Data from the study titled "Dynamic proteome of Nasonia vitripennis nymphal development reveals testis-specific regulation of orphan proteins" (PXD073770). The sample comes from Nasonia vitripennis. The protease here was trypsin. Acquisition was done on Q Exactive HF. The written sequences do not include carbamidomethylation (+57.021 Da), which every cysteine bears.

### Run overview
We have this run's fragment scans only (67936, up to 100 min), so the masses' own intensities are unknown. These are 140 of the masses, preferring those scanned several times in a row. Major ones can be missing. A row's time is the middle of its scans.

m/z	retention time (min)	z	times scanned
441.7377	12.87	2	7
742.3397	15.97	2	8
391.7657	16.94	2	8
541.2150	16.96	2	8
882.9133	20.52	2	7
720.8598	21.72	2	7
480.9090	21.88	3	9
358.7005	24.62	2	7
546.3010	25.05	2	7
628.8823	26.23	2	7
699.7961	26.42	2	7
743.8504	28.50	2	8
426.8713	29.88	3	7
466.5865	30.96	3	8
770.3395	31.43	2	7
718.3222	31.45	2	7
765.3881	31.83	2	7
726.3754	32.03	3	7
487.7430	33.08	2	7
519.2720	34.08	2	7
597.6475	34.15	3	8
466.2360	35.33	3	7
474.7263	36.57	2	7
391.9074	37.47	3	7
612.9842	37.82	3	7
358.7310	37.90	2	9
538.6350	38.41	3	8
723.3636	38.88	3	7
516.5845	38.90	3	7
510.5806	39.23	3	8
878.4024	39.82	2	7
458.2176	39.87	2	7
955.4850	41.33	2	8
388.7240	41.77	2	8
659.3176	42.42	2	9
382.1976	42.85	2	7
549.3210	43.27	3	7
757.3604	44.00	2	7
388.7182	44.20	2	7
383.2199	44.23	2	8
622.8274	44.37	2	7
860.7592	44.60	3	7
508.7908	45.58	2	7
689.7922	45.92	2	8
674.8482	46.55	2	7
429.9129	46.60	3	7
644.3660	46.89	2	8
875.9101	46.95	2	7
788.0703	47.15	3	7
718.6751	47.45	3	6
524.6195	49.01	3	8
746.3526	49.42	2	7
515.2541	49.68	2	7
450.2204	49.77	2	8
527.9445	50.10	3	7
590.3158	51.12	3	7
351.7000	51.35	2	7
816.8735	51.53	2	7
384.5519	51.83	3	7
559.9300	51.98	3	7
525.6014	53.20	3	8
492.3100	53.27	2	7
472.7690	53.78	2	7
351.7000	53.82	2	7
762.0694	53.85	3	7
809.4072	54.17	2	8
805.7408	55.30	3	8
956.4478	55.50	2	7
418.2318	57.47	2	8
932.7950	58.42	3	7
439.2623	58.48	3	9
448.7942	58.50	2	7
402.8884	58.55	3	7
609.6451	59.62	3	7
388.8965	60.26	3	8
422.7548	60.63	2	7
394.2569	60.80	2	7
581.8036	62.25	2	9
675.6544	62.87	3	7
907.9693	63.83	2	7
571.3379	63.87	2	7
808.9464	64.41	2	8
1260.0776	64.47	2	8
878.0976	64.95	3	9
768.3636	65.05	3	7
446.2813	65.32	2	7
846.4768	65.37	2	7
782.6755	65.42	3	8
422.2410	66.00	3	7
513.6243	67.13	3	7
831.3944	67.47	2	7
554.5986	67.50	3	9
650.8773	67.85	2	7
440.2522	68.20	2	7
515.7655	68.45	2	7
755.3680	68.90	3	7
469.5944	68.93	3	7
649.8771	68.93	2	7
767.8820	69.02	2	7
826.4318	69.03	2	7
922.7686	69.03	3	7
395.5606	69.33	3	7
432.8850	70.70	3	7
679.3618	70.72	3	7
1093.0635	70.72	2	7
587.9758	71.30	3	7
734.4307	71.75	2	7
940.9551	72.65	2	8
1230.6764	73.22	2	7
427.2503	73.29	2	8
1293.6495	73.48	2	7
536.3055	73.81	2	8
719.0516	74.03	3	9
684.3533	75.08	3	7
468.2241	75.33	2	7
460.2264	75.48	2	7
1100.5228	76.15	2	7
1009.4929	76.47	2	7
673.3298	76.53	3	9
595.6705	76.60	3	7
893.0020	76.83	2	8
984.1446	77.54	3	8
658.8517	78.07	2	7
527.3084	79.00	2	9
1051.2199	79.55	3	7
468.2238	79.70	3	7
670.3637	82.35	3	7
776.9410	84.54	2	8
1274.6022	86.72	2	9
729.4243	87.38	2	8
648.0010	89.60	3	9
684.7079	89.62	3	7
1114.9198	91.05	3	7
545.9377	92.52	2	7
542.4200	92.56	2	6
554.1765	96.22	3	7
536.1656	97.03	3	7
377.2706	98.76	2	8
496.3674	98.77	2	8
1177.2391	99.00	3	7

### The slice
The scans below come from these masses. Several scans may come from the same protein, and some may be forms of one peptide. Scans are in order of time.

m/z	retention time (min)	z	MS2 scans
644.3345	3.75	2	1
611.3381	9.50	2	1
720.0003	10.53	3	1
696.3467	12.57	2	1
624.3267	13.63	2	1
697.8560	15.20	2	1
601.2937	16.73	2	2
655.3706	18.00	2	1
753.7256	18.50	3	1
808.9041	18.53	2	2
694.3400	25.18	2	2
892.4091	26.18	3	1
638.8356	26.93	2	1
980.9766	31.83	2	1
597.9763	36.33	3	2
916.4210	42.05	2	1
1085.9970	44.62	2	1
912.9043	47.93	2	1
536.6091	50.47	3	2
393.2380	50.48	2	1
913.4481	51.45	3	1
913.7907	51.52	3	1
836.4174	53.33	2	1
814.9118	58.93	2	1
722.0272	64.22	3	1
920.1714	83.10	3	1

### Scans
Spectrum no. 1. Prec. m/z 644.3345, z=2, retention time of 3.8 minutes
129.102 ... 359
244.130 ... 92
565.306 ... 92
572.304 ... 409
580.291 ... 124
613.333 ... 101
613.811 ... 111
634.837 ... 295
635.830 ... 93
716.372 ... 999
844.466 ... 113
Likeliest peptide: KDAEKPQAGSTR
Certainty: 90%
Other candidates: none
Fragment assignments:
y7	716.372
y8	844.466
y11(2+)	580.291
b2	244.130
b5	572.304
p-NH3(2+)	635.830

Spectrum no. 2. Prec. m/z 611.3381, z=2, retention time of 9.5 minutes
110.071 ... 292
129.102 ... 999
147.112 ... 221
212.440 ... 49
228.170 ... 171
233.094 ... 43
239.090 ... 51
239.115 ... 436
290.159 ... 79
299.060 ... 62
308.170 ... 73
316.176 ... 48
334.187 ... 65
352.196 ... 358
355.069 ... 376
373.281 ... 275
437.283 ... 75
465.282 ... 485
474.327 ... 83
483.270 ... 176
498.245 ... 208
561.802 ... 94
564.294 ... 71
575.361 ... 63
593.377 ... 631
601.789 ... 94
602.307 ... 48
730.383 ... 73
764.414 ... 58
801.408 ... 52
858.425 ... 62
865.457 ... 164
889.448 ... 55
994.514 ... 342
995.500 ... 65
Likeliest peptide: VKETTVSTTQK
Certainty: 99%
Other candidates: none
Fragment assignments:
y1	147.112
y5	564.294
y7	764.414
y8	865.457
y9	994.514
y10(2+)	561.802
b2	228.170
y1-H2O	129.102

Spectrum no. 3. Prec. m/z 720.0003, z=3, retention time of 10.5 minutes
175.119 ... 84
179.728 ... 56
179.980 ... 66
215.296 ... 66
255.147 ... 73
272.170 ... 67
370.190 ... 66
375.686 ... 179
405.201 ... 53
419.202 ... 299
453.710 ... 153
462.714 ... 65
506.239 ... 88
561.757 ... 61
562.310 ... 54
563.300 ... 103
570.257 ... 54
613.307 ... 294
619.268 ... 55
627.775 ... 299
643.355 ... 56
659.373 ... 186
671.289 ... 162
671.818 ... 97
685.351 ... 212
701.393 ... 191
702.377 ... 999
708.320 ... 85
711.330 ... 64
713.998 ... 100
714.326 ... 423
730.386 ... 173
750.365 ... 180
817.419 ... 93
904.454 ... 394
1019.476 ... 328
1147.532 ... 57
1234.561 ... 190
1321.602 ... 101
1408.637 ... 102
Likeliest peptide: RAEQQHSSSQDSSSNGSLPR
Certainty: 99%
Other candidates: none
Fragment assignments:
y1	175.119
y2	272.170
y6	643.355
y7	730.386
y8	817.419
y9	904.454
y10	1019.476
y11	1147.532
y12	1234.561
y13	1321.602
y14	1408.637
b5	613.307
b6	750.365
b6(2+)	375.686
b7(2+)	419.202
b8(2+)	462.714
b9(2+)	506.239
b10(2+)	570.257
b11(2+)	627.775
b12(2+)	671.289
y2-NH3	255.147
b8-H2O(2+)	453.710
b10-NH3(2+)	561.757
b11-NH3(2+)	619.268
p-H2O(3+)	713.998
p-NH3(3+)	714.326

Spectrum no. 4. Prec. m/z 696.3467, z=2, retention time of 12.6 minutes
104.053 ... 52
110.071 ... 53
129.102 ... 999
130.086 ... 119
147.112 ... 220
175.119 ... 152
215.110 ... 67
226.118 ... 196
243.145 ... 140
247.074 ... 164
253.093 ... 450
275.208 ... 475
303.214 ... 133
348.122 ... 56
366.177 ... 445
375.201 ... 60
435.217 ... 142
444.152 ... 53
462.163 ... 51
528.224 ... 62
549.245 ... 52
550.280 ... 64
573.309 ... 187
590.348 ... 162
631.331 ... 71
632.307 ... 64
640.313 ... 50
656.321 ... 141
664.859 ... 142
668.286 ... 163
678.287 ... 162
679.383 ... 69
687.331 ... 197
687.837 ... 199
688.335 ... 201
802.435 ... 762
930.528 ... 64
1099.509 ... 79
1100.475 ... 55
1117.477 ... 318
Likeliest peptide: MDTNKPDSLDKK
Certainty: 99%
Other candidates: none
Fragment assignments:
y1	147.112
y2	275.208
y5	590.348
y7	802.435
y8	930.528
y10(2+)	573.309
b2	247.074
b3	348.122
b4	462.163
b10	1117.477
y1-H2O	129.102
y1-NH3	130.086
b4-H2O	444.152
p-H2O(2+)	687.331
p-NH3(2+)	687.837
int NK	243.145
int PDSLDK	656.321
imm M	104.053
p-NH3(2+) M+1	688.335

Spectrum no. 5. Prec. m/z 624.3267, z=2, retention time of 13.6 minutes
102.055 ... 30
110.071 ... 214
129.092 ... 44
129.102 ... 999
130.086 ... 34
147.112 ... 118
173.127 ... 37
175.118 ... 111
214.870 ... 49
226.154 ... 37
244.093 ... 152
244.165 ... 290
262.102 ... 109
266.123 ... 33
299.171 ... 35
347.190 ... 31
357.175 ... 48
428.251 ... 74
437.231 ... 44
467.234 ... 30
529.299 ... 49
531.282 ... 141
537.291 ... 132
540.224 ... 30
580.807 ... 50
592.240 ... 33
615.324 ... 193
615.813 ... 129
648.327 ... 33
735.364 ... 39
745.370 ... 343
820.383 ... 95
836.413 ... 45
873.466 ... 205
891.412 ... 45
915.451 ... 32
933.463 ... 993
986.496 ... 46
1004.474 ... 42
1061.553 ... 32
Likeliest peptide: SSSLKSETPSPK
Certainty: 99%
Other candidates: none
Fragment assignments:
y1	147.112
y2	244.165
y4	428.251
y5	529.299
y7	745.370
y8	873.466
y8(2+)	437.231
y10(2+)	537.291
y11(2+)	580.807
b3	262.102
b10	1004.474
y1-H2O	129.102
y1-NH3	130.086
y2-H2O	226.154
b3-H2O	244.093
b4-H2O	357.175
p-H2O(2+)	615.324
p-NH3(2+)	615.813
imm E	102.055

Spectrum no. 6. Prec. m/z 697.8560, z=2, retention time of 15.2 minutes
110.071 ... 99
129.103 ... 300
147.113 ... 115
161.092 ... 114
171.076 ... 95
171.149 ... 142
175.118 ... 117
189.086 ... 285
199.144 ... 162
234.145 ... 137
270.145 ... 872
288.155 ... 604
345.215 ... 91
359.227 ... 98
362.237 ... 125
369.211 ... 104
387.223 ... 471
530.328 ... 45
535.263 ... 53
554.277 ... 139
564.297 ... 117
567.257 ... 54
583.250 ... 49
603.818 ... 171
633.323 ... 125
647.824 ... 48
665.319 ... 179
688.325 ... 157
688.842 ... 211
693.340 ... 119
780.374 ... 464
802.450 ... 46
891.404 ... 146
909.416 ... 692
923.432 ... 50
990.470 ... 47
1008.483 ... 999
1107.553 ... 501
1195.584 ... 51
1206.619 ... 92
Likeliest peptide: TSVVVESESDKSK
Certainty: 99%
Other candidates: none
Fragment assignments:
y1	147.113
y2	234.145
y3	362.237
y5	564.297
y6	693.340
y7	780.374
y8	909.416
y9	1008.483
y10	1107.553
y10(2+)	554.277
y11	1206.619
y11(2+)	603.818
b2	189.086
b3	288.155
b4	387.223
y1-H2O	129.103
y3-NH3	345.215
y8-H2O	891.404
y9-H2O	990.470
b2-H2O	171.076
b3-H2O	270.145
b4-H2O	369.211
a2	161.092
a4	359.227
p-H2O(2+)	688.842
int VV-CO	171.149
int VV	199.144

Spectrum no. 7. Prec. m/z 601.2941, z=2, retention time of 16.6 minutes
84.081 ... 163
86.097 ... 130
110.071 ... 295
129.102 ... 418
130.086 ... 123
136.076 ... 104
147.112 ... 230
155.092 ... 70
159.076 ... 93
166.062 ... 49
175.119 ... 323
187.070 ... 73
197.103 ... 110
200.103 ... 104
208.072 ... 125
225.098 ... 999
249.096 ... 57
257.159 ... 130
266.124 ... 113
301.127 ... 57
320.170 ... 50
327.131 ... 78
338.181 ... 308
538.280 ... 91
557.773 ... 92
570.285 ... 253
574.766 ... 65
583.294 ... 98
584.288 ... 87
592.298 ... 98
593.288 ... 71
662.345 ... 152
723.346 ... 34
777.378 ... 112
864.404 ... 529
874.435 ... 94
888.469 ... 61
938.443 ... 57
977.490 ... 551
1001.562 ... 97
Likeliest peptide: SHLSDSAETVR
Certainty: 99%
Other candidates: none
Fragment assignments:
y1	175.119
y6	662.345
y7	777.378
y8	864.404
y9	977.490
y10(2+)	557.773
b2	225.098
b3	338.181
y2-NH3	257.159
b3-H2O	320.170
a2	197.103
int SA	159.076
imm L/I	86.097
imm H	110.071

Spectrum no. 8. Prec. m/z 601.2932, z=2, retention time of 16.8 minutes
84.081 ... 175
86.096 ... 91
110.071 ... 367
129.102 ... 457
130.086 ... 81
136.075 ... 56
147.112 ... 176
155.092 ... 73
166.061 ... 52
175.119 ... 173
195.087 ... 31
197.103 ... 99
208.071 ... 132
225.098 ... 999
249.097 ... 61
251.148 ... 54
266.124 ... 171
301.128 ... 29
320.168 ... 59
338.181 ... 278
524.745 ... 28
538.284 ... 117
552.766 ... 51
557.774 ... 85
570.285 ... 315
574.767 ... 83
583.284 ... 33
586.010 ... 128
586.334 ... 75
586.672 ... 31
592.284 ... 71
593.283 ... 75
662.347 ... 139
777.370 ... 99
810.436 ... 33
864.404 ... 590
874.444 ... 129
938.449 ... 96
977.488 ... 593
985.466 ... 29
The same precursor as scan 7 and at about the same time. Recurring here: that scan's b2, b3, y1, y6, y7, y8, y9 and y10(2+).
Likeliest peptide: SHLSDSAETVR
Certainty: 99%
Other candidates: none
Fragment assignments:
y1	175.119
y6	662.347
y7	777.370
y8	864.404
y9	977.488
y10(2+)	557.774
b2	225.098
b3	338.181
b3-H2O	320.168
a2	197.103
p-H2O(2+)	592.284
int HL	251.148
imm L/I	86.096
imm H	110.071

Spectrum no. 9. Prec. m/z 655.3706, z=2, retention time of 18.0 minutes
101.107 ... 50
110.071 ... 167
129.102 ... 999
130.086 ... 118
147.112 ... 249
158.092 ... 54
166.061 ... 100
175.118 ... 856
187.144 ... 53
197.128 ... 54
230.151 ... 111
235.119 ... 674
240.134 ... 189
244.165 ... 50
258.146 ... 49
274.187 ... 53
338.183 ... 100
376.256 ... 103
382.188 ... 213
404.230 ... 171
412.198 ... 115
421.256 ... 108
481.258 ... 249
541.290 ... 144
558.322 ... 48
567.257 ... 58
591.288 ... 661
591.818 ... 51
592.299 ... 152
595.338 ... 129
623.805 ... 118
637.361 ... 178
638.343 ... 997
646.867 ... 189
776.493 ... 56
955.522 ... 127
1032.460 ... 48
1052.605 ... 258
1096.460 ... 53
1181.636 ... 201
Likeliest peptide: KEFETVTVTKK
Certainty: 99%
Other candidates: none
Fragment assignments:
y1	147.112
y3	376.256
y7	776.493
y9	1052.605
y10	1181.636
b2	258.146
y1-H2O	129.102
y1-NH3	130.086
b2-H2O	240.134
a1	101.107
a2	230.151
p-NH3(2+)	646.867

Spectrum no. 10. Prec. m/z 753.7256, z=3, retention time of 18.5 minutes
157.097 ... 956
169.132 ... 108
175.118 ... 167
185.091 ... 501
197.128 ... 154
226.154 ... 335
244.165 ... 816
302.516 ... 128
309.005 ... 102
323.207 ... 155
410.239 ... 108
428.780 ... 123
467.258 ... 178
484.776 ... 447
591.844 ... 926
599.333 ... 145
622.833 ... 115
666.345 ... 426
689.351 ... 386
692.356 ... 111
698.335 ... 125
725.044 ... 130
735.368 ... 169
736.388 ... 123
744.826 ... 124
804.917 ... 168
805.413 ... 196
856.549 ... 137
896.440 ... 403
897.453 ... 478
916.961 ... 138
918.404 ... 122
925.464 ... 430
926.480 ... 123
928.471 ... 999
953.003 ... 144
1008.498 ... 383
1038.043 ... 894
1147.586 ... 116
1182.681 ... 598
Likeliest peptide: SPPKGPSPPKDDKPSDAATAAPK
Certainty: 90%
Other candidates: none
Fragment assignments:
y2	244.165
y10	928.471
y16(2+)	804.917
y19(2+)	925.464
y21(2+)	1038.043
b2	185.091
b4	410.239
b5	467.258
b13(2+)	666.345
b21(2+)	1008.498
y2-H2O	226.154
y19-NH3(2+)	916.961
a2	157.097
int PPK	323.207
y16(2+) M+1	805.413

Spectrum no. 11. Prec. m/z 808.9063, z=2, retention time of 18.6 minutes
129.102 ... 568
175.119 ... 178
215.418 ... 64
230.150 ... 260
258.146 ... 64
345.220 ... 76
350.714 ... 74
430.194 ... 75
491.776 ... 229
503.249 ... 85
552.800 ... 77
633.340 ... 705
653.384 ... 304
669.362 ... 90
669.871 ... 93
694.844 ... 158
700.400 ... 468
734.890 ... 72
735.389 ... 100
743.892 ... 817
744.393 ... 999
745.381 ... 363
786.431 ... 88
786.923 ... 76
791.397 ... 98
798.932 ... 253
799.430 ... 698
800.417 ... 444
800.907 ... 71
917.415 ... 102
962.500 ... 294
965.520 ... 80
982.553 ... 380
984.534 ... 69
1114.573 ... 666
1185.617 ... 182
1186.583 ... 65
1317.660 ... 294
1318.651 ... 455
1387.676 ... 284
Likeliest peptide: TKSDAPSTEPSLQQK
Certainty: 90%
Other candidates: none
Fragment assignments:
y6	700.400
y10	1114.573
y11	1185.617
y13	1387.676
b2	230.150
b5	503.249
b9	917.415
y1-H2O	129.102
y2-NH3	258.146

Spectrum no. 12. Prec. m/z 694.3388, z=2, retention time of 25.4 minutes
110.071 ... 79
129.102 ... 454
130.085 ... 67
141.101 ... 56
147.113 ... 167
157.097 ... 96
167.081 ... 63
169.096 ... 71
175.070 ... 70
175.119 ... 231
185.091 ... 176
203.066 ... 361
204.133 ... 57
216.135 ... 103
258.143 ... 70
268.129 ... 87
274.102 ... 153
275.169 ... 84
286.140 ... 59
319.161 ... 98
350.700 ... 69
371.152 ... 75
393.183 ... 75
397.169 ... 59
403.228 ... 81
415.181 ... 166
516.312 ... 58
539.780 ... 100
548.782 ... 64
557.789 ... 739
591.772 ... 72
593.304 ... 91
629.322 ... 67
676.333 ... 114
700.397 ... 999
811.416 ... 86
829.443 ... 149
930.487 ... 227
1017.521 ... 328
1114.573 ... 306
Likeliest peptide: SDAPSTEPSLQQK
Certainty: 99%
Other candidates: none
Fragment assignments:
y1	147.113
y2	275.169
y3	403.228
y4	516.312
y6	700.397
y6(2+)	350.700
y7	829.443
y8	930.487
y9	1017.521
y10	1114.573
y10(2+)	557.789
y11(2+)	593.304
b2	203.066
b3	274.102
b4	371.152
y1-H2O	129.102
y1-NH3	130.085
y2-NH3	258.143
y10-H2O(2+)	548.782
a2	175.070
int AP-CO	141.101
int PS-CO	157.097
int PS-H2O	167.081
int AP	169.096
int PS	185.091
int PST-H2O	268.129
int PST	286.140
int PSTE	415.181

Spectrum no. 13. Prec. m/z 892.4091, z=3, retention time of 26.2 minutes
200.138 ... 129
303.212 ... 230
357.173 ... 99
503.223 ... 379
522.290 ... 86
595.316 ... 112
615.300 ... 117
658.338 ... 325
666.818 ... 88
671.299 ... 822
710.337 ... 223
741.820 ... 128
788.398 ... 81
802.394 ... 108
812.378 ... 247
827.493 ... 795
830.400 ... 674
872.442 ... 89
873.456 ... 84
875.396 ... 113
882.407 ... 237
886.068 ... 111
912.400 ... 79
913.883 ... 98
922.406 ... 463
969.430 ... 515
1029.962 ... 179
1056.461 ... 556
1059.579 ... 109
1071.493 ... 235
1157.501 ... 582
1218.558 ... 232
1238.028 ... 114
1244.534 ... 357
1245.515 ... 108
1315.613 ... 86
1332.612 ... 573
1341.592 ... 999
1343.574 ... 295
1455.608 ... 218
Likeliest peptide: AKAESQGSAPGSFNPSTSGSDDYEKR isolated at M+2
Certainty: 99%
Other candidates: none
Fragment assignments:
y2	303.212
y4	595.316
y5	710.337
y7	912.400
y8	969.430
y9	1056.461
y10	1157.501
y11	1244.534
y12	1341.592
y12(2+)	671.299
y13	1455.608
y17(2+)	922.406
y20(2+)	1029.962
b2	200.138
b6	615.300
b9	830.400
b12	1071.493
b13	1218.558
b14	1332.612
b14(2+)	666.818
y17-NH3(2+)	913.883
b9-H2O	812.378
b14-NH3	1315.613
p-NH3(3+)	886.068
int PGSFN	503.223

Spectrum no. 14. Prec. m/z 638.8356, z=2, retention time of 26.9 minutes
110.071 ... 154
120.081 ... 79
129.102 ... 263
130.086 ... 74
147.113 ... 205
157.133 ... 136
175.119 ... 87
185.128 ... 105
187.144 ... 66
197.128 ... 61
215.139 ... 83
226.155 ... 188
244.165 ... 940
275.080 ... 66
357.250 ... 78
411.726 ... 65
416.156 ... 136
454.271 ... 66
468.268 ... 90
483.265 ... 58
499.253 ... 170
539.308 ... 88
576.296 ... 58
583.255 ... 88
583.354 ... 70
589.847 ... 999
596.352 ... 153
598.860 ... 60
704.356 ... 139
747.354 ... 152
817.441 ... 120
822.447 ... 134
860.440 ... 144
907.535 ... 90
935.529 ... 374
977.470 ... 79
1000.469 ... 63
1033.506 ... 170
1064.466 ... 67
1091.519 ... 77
Likeliest peptide: REKS(ph)IPEIPK
Certainty: 95%
Other candidates: none
Fragment assignments:
y1	147.113
y2	244.165
y3	357.250
b8	1033.506
y1-H2O	129.102
y1-NH3	130.086
y2-H2O	226.155
b4-H3PO4	483.265
b5-H3PO4	596.352
b7-H3PO4	822.447
b7-H3PO4(2+)	411.726
b8-H3PO4	935.529
b8-H3PO4(2+)	468.268
p-H3PO4(2+)	589.847

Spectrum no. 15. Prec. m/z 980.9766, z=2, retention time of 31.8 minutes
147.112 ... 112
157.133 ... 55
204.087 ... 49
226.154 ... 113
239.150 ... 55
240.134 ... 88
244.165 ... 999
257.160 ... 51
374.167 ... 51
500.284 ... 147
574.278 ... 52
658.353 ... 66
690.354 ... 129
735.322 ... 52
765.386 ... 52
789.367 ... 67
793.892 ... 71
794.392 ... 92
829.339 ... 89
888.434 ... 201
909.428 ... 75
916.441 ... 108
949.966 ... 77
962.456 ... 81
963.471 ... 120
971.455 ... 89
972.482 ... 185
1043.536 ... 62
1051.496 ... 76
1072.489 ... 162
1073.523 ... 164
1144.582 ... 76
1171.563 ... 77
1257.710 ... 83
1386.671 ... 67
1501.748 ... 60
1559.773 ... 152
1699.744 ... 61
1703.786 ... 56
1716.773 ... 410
Likeliest peptide: KQTSESQVYSGTFTGDPK isolated at M+1
Certainty: 90%
Other candidates: none
Fragment assignments:
y1	147.112
y2	244.165
y7	765.386
y9	909.428
y10	1072.489
y11	1171.563
y13	1386.671
y16	1703.786
b2	257.160
b5	574.278
b7	789.367
b8	888.434
b9	1051.496
b16	1716.773
y2-H2O	226.154
b2-H2O	239.150
b2-NH3	240.134
b16-NH3	1699.744
p-H2O(2+)	971.455

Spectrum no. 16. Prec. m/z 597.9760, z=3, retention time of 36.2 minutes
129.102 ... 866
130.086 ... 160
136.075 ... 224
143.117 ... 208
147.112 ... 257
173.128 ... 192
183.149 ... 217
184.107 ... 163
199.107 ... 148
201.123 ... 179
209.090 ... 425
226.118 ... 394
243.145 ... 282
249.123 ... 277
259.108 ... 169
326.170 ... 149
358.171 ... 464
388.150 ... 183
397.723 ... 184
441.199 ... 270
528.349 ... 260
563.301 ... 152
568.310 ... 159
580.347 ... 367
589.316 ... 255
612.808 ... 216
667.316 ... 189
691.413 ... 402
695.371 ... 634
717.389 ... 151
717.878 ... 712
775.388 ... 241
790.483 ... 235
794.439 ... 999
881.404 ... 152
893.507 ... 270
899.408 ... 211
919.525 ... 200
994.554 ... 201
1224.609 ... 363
Likeliest peptide: DEKPADAATVVPKREK, carrying a potassium ion in place of a proton (+37.956 Da) at an undetermined site
Certainty: 40%
Other candidates: none
Fragment assignments:
y1	147.112
y5	695.371
y6	794.439
y6(2+)	397.723
y7	893.507
y8	994.554
y1-H2O	129.102
y1-NH3	130.086
b9-H2O	881.404

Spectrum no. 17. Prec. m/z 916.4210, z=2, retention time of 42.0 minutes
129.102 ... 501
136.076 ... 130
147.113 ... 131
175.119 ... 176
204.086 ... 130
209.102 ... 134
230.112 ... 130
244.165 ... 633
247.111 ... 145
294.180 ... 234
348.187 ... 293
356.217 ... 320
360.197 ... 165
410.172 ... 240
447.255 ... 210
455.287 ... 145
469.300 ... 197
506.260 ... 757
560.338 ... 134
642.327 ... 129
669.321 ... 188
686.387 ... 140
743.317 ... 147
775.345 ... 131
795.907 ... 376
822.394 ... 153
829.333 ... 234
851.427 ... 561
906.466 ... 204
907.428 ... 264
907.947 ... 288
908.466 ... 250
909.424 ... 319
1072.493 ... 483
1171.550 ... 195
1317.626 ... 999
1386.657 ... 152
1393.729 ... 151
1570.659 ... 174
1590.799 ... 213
Likeliest peptide: QTSESQVYSGTFTGDPK
Certainty: 99%
Other candidates: none
Fragment assignments:
y1	147.113
y2	244.165
y8	822.394
y9	909.424
y10	1072.493
y11	1171.550
y13	1386.657
b2	230.112
y1-H2O	129.102
b7-NH3	743.317
b15-H2O	1570.659
p-H2O(2+)	907.428
imm Y	136.076

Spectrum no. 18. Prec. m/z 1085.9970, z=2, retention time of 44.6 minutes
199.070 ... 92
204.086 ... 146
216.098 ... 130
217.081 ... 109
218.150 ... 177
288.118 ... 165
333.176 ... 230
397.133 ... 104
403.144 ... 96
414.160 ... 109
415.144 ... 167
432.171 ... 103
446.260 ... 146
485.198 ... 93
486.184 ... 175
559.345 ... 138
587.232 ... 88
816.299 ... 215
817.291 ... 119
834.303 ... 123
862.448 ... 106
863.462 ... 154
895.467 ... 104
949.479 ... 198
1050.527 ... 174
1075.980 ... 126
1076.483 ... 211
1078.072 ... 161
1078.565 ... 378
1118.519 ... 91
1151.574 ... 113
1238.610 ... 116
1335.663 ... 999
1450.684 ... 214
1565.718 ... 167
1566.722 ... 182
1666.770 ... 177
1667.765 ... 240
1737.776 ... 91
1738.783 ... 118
Likeliest peptide: QSSEATDDPSTTSSSELLDAK isolated at M+2
Certainty: 99%
Other candidates: none
Fragment assignments:
y2	218.150
y3	333.176
y4	446.260
y5	559.345
y8	862.448
y9	949.479
y10	1050.527
y11	1151.574
y12	1238.610
y13	1335.663
y14	1450.684
y15	1565.718
y16	1666.770
y17	1737.776
b2	216.098
b4	432.171
b8	834.303
b2-NH3	199.070
b4-H2O	414.160
b4-NH3	415.144
b5-H2O	485.198
b5-NH3	486.184
b6-NH3	587.232
b8-H2O	816.299
b8-NH3	817.291
p-H2O(2+)	1075.980
p-NH3(2+)	1076.483
int SE	217.081
int SEA	288.118
int ATDD	403.144
y15 M+1	1566.722
y16 M+1	1667.765
y17 M+1	1738.783

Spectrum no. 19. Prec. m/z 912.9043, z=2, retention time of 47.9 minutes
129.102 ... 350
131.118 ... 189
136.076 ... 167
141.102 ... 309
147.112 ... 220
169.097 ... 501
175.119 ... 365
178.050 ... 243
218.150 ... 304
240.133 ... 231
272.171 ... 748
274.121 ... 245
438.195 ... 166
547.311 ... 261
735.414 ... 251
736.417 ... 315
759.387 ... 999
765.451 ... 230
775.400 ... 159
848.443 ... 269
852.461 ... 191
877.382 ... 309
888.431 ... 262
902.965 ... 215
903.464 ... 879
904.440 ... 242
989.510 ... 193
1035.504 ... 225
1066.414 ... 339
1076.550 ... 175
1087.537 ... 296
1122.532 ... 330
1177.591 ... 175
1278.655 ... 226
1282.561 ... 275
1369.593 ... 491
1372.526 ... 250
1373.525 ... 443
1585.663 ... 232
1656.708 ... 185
Likeliest peptide: APASESCSFEPDSLEAK
Certainty: 99%
Other candidates: none
Fragment assignments:
y1	147.112
y2	218.150
y5	547.311
y7	759.387
y8	888.431
y9	1035.504
y10	1122.532
y11	1282.561
y12	1369.593
y14	1585.663
y15	1656.708
y16(2+)	877.382
b2	169.097
b3	240.133
b10	1066.414
y1-H2O	129.102
b5-H2O	438.195
a2	141.102
Probably mixed in: ICTGLTTSHSTAFGITR (2+), giving y1 175.119, b2 274.121, y8 852.461, y9 989.510, y10 1076.550, y11 1177.591

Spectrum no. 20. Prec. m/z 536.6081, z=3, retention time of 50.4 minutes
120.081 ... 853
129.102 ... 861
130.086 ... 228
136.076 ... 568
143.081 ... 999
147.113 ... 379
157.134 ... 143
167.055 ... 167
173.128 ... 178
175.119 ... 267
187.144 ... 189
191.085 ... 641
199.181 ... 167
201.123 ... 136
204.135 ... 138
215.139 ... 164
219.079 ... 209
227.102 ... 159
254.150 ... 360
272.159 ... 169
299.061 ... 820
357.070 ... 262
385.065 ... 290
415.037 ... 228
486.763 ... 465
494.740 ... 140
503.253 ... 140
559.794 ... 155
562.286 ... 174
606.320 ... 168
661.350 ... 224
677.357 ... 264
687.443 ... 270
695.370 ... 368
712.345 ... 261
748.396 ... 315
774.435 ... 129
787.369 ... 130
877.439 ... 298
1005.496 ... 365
Likeliest peptide: SMGTLIQEAATDSKR
Certainty: 99%
Other candidates: none
Fragment assignments:
y1	175.119
y5	606.320
y6	677.357
y7	748.396
y8	877.439
y9	1005.496
y9(2+)	503.253
y10(2+)	559.794
y13(2+)	695.370
b2	219.079
y9-NH3(2+)	494.740
a2	191.085
int GTL-H2O	254.150
int GTL	272.159

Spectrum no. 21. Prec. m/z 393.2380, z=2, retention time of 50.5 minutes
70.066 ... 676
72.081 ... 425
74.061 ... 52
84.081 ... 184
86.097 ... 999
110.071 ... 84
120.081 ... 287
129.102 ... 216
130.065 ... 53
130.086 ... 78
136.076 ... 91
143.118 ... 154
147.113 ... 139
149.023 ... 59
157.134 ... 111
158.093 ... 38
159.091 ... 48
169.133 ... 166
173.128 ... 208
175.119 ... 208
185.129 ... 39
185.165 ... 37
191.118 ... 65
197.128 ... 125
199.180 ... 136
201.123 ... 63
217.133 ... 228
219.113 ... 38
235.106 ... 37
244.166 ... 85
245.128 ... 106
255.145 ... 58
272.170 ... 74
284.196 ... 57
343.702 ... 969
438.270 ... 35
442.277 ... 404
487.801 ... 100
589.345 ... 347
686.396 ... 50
Likeliest peptide: VPFGIPR
Certainty: 99%
Other candidates: none
Fragment assignments:
y1	175.119
y2	272.170
y4	442.277
y5	589.345
y6	686.396
y6(2+)	343.702
b2	197.128
y1-NH3	158.093
y2-NH3	255.145
a2	169.133
int PF-CO	217.133
int PF	245.128
imm P	70.066
imm V	72.081
imm L/I	86.097
imm F	120.081

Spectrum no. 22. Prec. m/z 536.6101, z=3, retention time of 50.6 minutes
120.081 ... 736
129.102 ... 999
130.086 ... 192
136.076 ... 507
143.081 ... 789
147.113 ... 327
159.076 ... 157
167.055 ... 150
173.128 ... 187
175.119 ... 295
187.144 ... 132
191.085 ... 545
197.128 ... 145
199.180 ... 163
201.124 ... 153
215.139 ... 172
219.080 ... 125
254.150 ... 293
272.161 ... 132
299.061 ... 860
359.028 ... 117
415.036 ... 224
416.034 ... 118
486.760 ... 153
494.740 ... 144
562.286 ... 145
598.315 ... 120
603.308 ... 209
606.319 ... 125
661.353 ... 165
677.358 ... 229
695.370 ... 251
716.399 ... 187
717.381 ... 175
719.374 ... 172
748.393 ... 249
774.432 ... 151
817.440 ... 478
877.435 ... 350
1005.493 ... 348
The same precursor as scan 20 and at about the same time. Recurring here: that scan's b2, y1, y5, y6, y7, y8, y9 and y13(2+).
Likeliest peptide: SMGTLIQEAATDSKR
Certainty: 90%
Other candidates: none
Fragment assignments:
y1	175.119
y5	606.319
y6	677.358
y7	748.393
y8	877.435
y9	1005.493
y13(2+)	695.370
b2	219.080
y9-NH3(2+)	494.740
a2	191.085
int GTL-H2O	254.150
int GTL	272.161

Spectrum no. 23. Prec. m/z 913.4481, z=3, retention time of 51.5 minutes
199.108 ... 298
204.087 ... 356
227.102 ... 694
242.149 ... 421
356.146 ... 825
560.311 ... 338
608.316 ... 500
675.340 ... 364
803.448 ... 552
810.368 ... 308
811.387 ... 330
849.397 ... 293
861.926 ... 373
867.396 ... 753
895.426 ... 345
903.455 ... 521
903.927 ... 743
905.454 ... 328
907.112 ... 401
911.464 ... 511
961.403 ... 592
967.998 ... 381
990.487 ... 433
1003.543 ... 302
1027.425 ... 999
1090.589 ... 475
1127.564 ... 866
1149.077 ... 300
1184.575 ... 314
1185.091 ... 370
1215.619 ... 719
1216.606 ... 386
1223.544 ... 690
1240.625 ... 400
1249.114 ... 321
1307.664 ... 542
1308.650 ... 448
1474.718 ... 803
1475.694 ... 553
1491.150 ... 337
Likeliest peptide: SVEDDEKIVTTEETASSLKDGTVGAR isolated at M+1
Certainty: 90%
Other candidates: none
Fragment assignments:
y6	560.311
y7	675.340
y8	803.448
y10	1003.543
y11	1090.589
y17(2+)	861.926
y18(2+)	911.464
y19(2+)	967.998
b13	1475.694
p-H2O(3+)	907.112

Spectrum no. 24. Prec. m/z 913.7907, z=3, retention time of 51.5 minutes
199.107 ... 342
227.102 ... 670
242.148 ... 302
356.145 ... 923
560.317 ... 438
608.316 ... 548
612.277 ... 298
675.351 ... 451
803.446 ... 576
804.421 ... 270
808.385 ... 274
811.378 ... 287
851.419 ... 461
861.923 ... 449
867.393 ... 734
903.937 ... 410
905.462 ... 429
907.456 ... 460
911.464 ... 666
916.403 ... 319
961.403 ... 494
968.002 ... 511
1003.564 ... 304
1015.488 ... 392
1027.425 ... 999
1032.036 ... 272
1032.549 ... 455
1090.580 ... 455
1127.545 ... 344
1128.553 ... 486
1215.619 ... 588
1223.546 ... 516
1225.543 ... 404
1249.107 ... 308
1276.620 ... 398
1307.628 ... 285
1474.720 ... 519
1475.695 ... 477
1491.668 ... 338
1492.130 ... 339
Likeliest peptide: SVEDDEKIVTTEETASSLKDGTVGAR isolated at M+2
Certainty: 90%
Other candidates: none
Fragment assignments:
y6	560.317
y7	675.351
y8	803.446
y10	1003.564
y11	1090.580
y17(2+)	861.923
y18(2+)	911.464
y19(2+)	968.002
y20(2+)	1032.036
b9	1015.488
b13	1475.695
p-NH3(3+)	907.456

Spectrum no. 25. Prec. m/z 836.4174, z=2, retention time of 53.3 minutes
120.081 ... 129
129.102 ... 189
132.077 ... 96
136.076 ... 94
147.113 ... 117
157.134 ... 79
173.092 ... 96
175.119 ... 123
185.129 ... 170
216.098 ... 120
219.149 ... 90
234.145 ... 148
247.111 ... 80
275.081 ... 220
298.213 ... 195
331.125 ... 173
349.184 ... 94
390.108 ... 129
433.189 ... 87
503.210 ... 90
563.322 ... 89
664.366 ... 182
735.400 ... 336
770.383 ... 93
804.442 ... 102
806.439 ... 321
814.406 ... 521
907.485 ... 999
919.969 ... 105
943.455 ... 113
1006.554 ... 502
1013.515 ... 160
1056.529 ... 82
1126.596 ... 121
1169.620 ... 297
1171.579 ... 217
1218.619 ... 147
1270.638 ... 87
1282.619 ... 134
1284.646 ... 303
Likeliest peptide: ATSQDYVTAATTLSSR
Certainty: 90%
Other candidates: none
Fragment assignments:
y1	175.119
y3	349.184
y6	664.366
y7	735.400
y8	806.439
y9	907.485
y10	1006.554
y11	1169.620
y12	1284.646
b2	173.092
b5	503.210
int SQ	216.098
int SQD	331.125
imm Y	136.076

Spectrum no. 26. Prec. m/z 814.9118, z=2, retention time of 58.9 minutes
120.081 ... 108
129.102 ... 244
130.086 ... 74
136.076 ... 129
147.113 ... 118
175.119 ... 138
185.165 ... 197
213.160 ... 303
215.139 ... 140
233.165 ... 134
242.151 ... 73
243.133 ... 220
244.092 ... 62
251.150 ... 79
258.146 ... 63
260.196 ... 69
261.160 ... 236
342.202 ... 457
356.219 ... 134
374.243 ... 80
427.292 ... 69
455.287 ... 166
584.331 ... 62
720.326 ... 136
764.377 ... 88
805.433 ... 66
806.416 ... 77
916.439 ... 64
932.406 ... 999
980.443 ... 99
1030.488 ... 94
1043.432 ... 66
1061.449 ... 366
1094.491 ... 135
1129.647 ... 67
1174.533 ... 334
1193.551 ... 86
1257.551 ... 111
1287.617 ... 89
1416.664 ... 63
Likeliest peptide: VLEILEPDNESQSR
Certainty: 99%
Other candidates: none
Fragment assignments:
y1	175.119
y6	720.326
y8	932.406
y9	1061.449
y10	1174.533
y11	1287.617
y12	1416.664
b2	213.160
b3	342.202
b4	455.287
y9-H2O	1043.432
a2	185.165
a4	427.292
int LE-CO	215.139
int LE	243.133
int NE	244.092
int LEI	356.219
Probably mixed in: LFLYNSETGQVM(ox)GR (2+), giving b2 261.160, b3 374.243, y7 764.377, y9 980.443, y10 1094.491, y11 1257.551

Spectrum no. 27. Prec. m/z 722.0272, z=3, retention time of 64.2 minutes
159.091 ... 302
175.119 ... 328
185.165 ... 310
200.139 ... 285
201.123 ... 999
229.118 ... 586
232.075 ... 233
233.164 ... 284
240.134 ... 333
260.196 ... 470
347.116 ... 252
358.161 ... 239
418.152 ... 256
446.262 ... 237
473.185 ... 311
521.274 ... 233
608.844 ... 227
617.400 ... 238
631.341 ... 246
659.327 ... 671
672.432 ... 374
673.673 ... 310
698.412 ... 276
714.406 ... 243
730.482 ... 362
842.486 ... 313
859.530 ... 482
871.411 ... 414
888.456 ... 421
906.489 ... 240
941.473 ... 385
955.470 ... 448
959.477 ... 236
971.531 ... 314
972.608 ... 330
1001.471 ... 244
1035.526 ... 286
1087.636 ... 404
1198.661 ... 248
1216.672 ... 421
Likeliest peptide: no reliable match

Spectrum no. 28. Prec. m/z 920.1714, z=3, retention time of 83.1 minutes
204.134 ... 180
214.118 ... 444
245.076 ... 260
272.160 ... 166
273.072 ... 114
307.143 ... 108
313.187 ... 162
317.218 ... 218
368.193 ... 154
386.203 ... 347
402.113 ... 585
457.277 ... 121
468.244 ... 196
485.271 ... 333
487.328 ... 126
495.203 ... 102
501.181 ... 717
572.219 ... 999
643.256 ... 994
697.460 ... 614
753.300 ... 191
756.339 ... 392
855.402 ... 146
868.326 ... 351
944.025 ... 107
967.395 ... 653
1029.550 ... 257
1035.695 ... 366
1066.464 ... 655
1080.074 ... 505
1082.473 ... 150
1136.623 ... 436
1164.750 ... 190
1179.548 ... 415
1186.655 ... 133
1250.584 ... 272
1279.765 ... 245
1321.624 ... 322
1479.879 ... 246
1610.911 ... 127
Likeliest peptide: TAVNVITGDQFMSLDEPLKPIGIIGK isolated at M+2
Certainty: 99%
Other candidates: none
Fragment assignments:
y2	204.134
y3	317.218
y5	487.328
y7	697.460
y10	1035.695
y12	1279.765
y14	1479.879
y15	1610.911
y19(2+)	1029.550
y20(2+)	1080.074
y21(2+)	1136.623
b3	272.160
b4	386.203
b5	485.271
b4-H2O	368.193
b5-NH3	468.244
a5	457.277
int VNV	313.187

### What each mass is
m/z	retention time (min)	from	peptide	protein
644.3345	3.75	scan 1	KDAEKPQAGSTR	ZU5 domain-containing protein (A0A7M7QUX3)
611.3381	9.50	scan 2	VKETTVSTTQK	ZU5 domain-containing protein (A0A7M7QUX3)
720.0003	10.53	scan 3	RAEQQHSSSQDSSSNGSLPR	ZU5 domain-containing protein (A0A7M7QUX3)
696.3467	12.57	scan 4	MDTNKPDSLDKK	ZU5 domain-containing protein (A0A7M7QUX3)
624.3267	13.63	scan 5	SSSLKSETPSPK	ZU5 domain-containing protein (A0A7M7QUX3)
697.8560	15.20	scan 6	TSVVVESESDKSK	ZU5 domain-containing protein (A0A7M7QUX3)
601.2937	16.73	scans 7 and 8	SHLSDSAETVR	ZU5 domain-containing protein (A0A7M7QUX3)
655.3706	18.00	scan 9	KEFETVTVTKK	ZU5 domain-containing protein (A0A7M7QUX3)
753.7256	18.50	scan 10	SPPKGPSPPKDDKPSDAATAAPK	ZU5 domain-containing protein (A0A7M7QUX3)
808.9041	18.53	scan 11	TKSDAPSTEPSLQQK	ZU5 domain-containing protein (A0A7M7QUX3)
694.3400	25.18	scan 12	SDAPSTEPSLQQK	ZU5 domain-containing protein (A0A7M7QUX3)
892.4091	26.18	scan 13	AKAESQGSAPGSFNPSTSGSDDYEKR isolated at M+2	ZU5 domain-containing protein (A0A7M7QUX3)
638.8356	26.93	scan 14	REKS(ph)IPEIPK	ZU5 domain-containing protein (A0A7M7QUX3)
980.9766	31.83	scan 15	KQTSESQVYSGTFTGDPK isolated at M+1	ZU5 domain-containing protein (A0A7M7QUX3)
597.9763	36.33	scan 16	DEKPADAATVVPKREK with a potassium ion in place of a proton (+37.956 Da); the site is not settled (only a guess)	ZU5 domain-containing protein (A0A7M7QUX3), if the peptide is right
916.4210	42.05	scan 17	QTSESQVYSGTFTGDPK	ZU5 domain-containing protein (A0A7M7QUX3)
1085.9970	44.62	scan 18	QSSEATDDPSTTSSSELLDAK isolated at M+2	ZU5 domain-containing protein (A0A7M7QUX3)
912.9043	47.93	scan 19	APASESCSFEPDSLEAK	ZU5 domain-containing protein (A0A7M7QUX3)
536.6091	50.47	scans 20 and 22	SMGTLIQEAATDSKR	ZU5 domain-containing protein (A0A7M7QUX3)
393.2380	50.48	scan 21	VPFGIPR	ZU5 domain-containing protein (A0A7M7QUX3)
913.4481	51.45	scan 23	SVEDDEKIVTTEETASSLKDGTVGAR isolated at M+1	ZU5 domain-containing protein (A0A7M7QUX3)
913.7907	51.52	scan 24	SVEDDEKIVTTEETASSLKDGTVGAR isolated at M+2	ZU5 domain-containing protein (A0A7M7QUX3)
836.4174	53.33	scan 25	ATSQDYVTAATTLSSR	ZU5 domain-containing protein (A0A7M7QUX3)
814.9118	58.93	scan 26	VLEILEPDNESQSR	ZU5 domain-containing protein (A0A7M7QUX3)
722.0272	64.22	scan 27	not assigned	-
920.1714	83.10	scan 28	TAVNVITGDQFMSLDEPLKPIGIIGK isolated at M+2	ZU5 domain-containing protein (A0A7M7QUX3)

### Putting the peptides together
- Scans 1, 2, 3, 4, 5, 6, 7, 8, 9, 10, 11, 12, 13, 14, 15, 17, 18, 19, 20, 21, 22, 23, 24, 25, 26 and 28: 23 peptides of ZU5 domain-containing protein (A0A7M7QUX3). These scans cover residues 2235-2244, 2261-2283, 3199-3210, 3222-3232, 3249-3266, 3354-3364, 3395-3420, 3465-3479, 3512-3526, 3617-3630, 3781-3787, 3901-3926, 3995-4005, 4040-4051, 4247-4259, 4378-4393, 4540-4577, 4693-4704, 4851-4870 and 4932-4957 of its 5120 residues. Scan 16 may belong here too.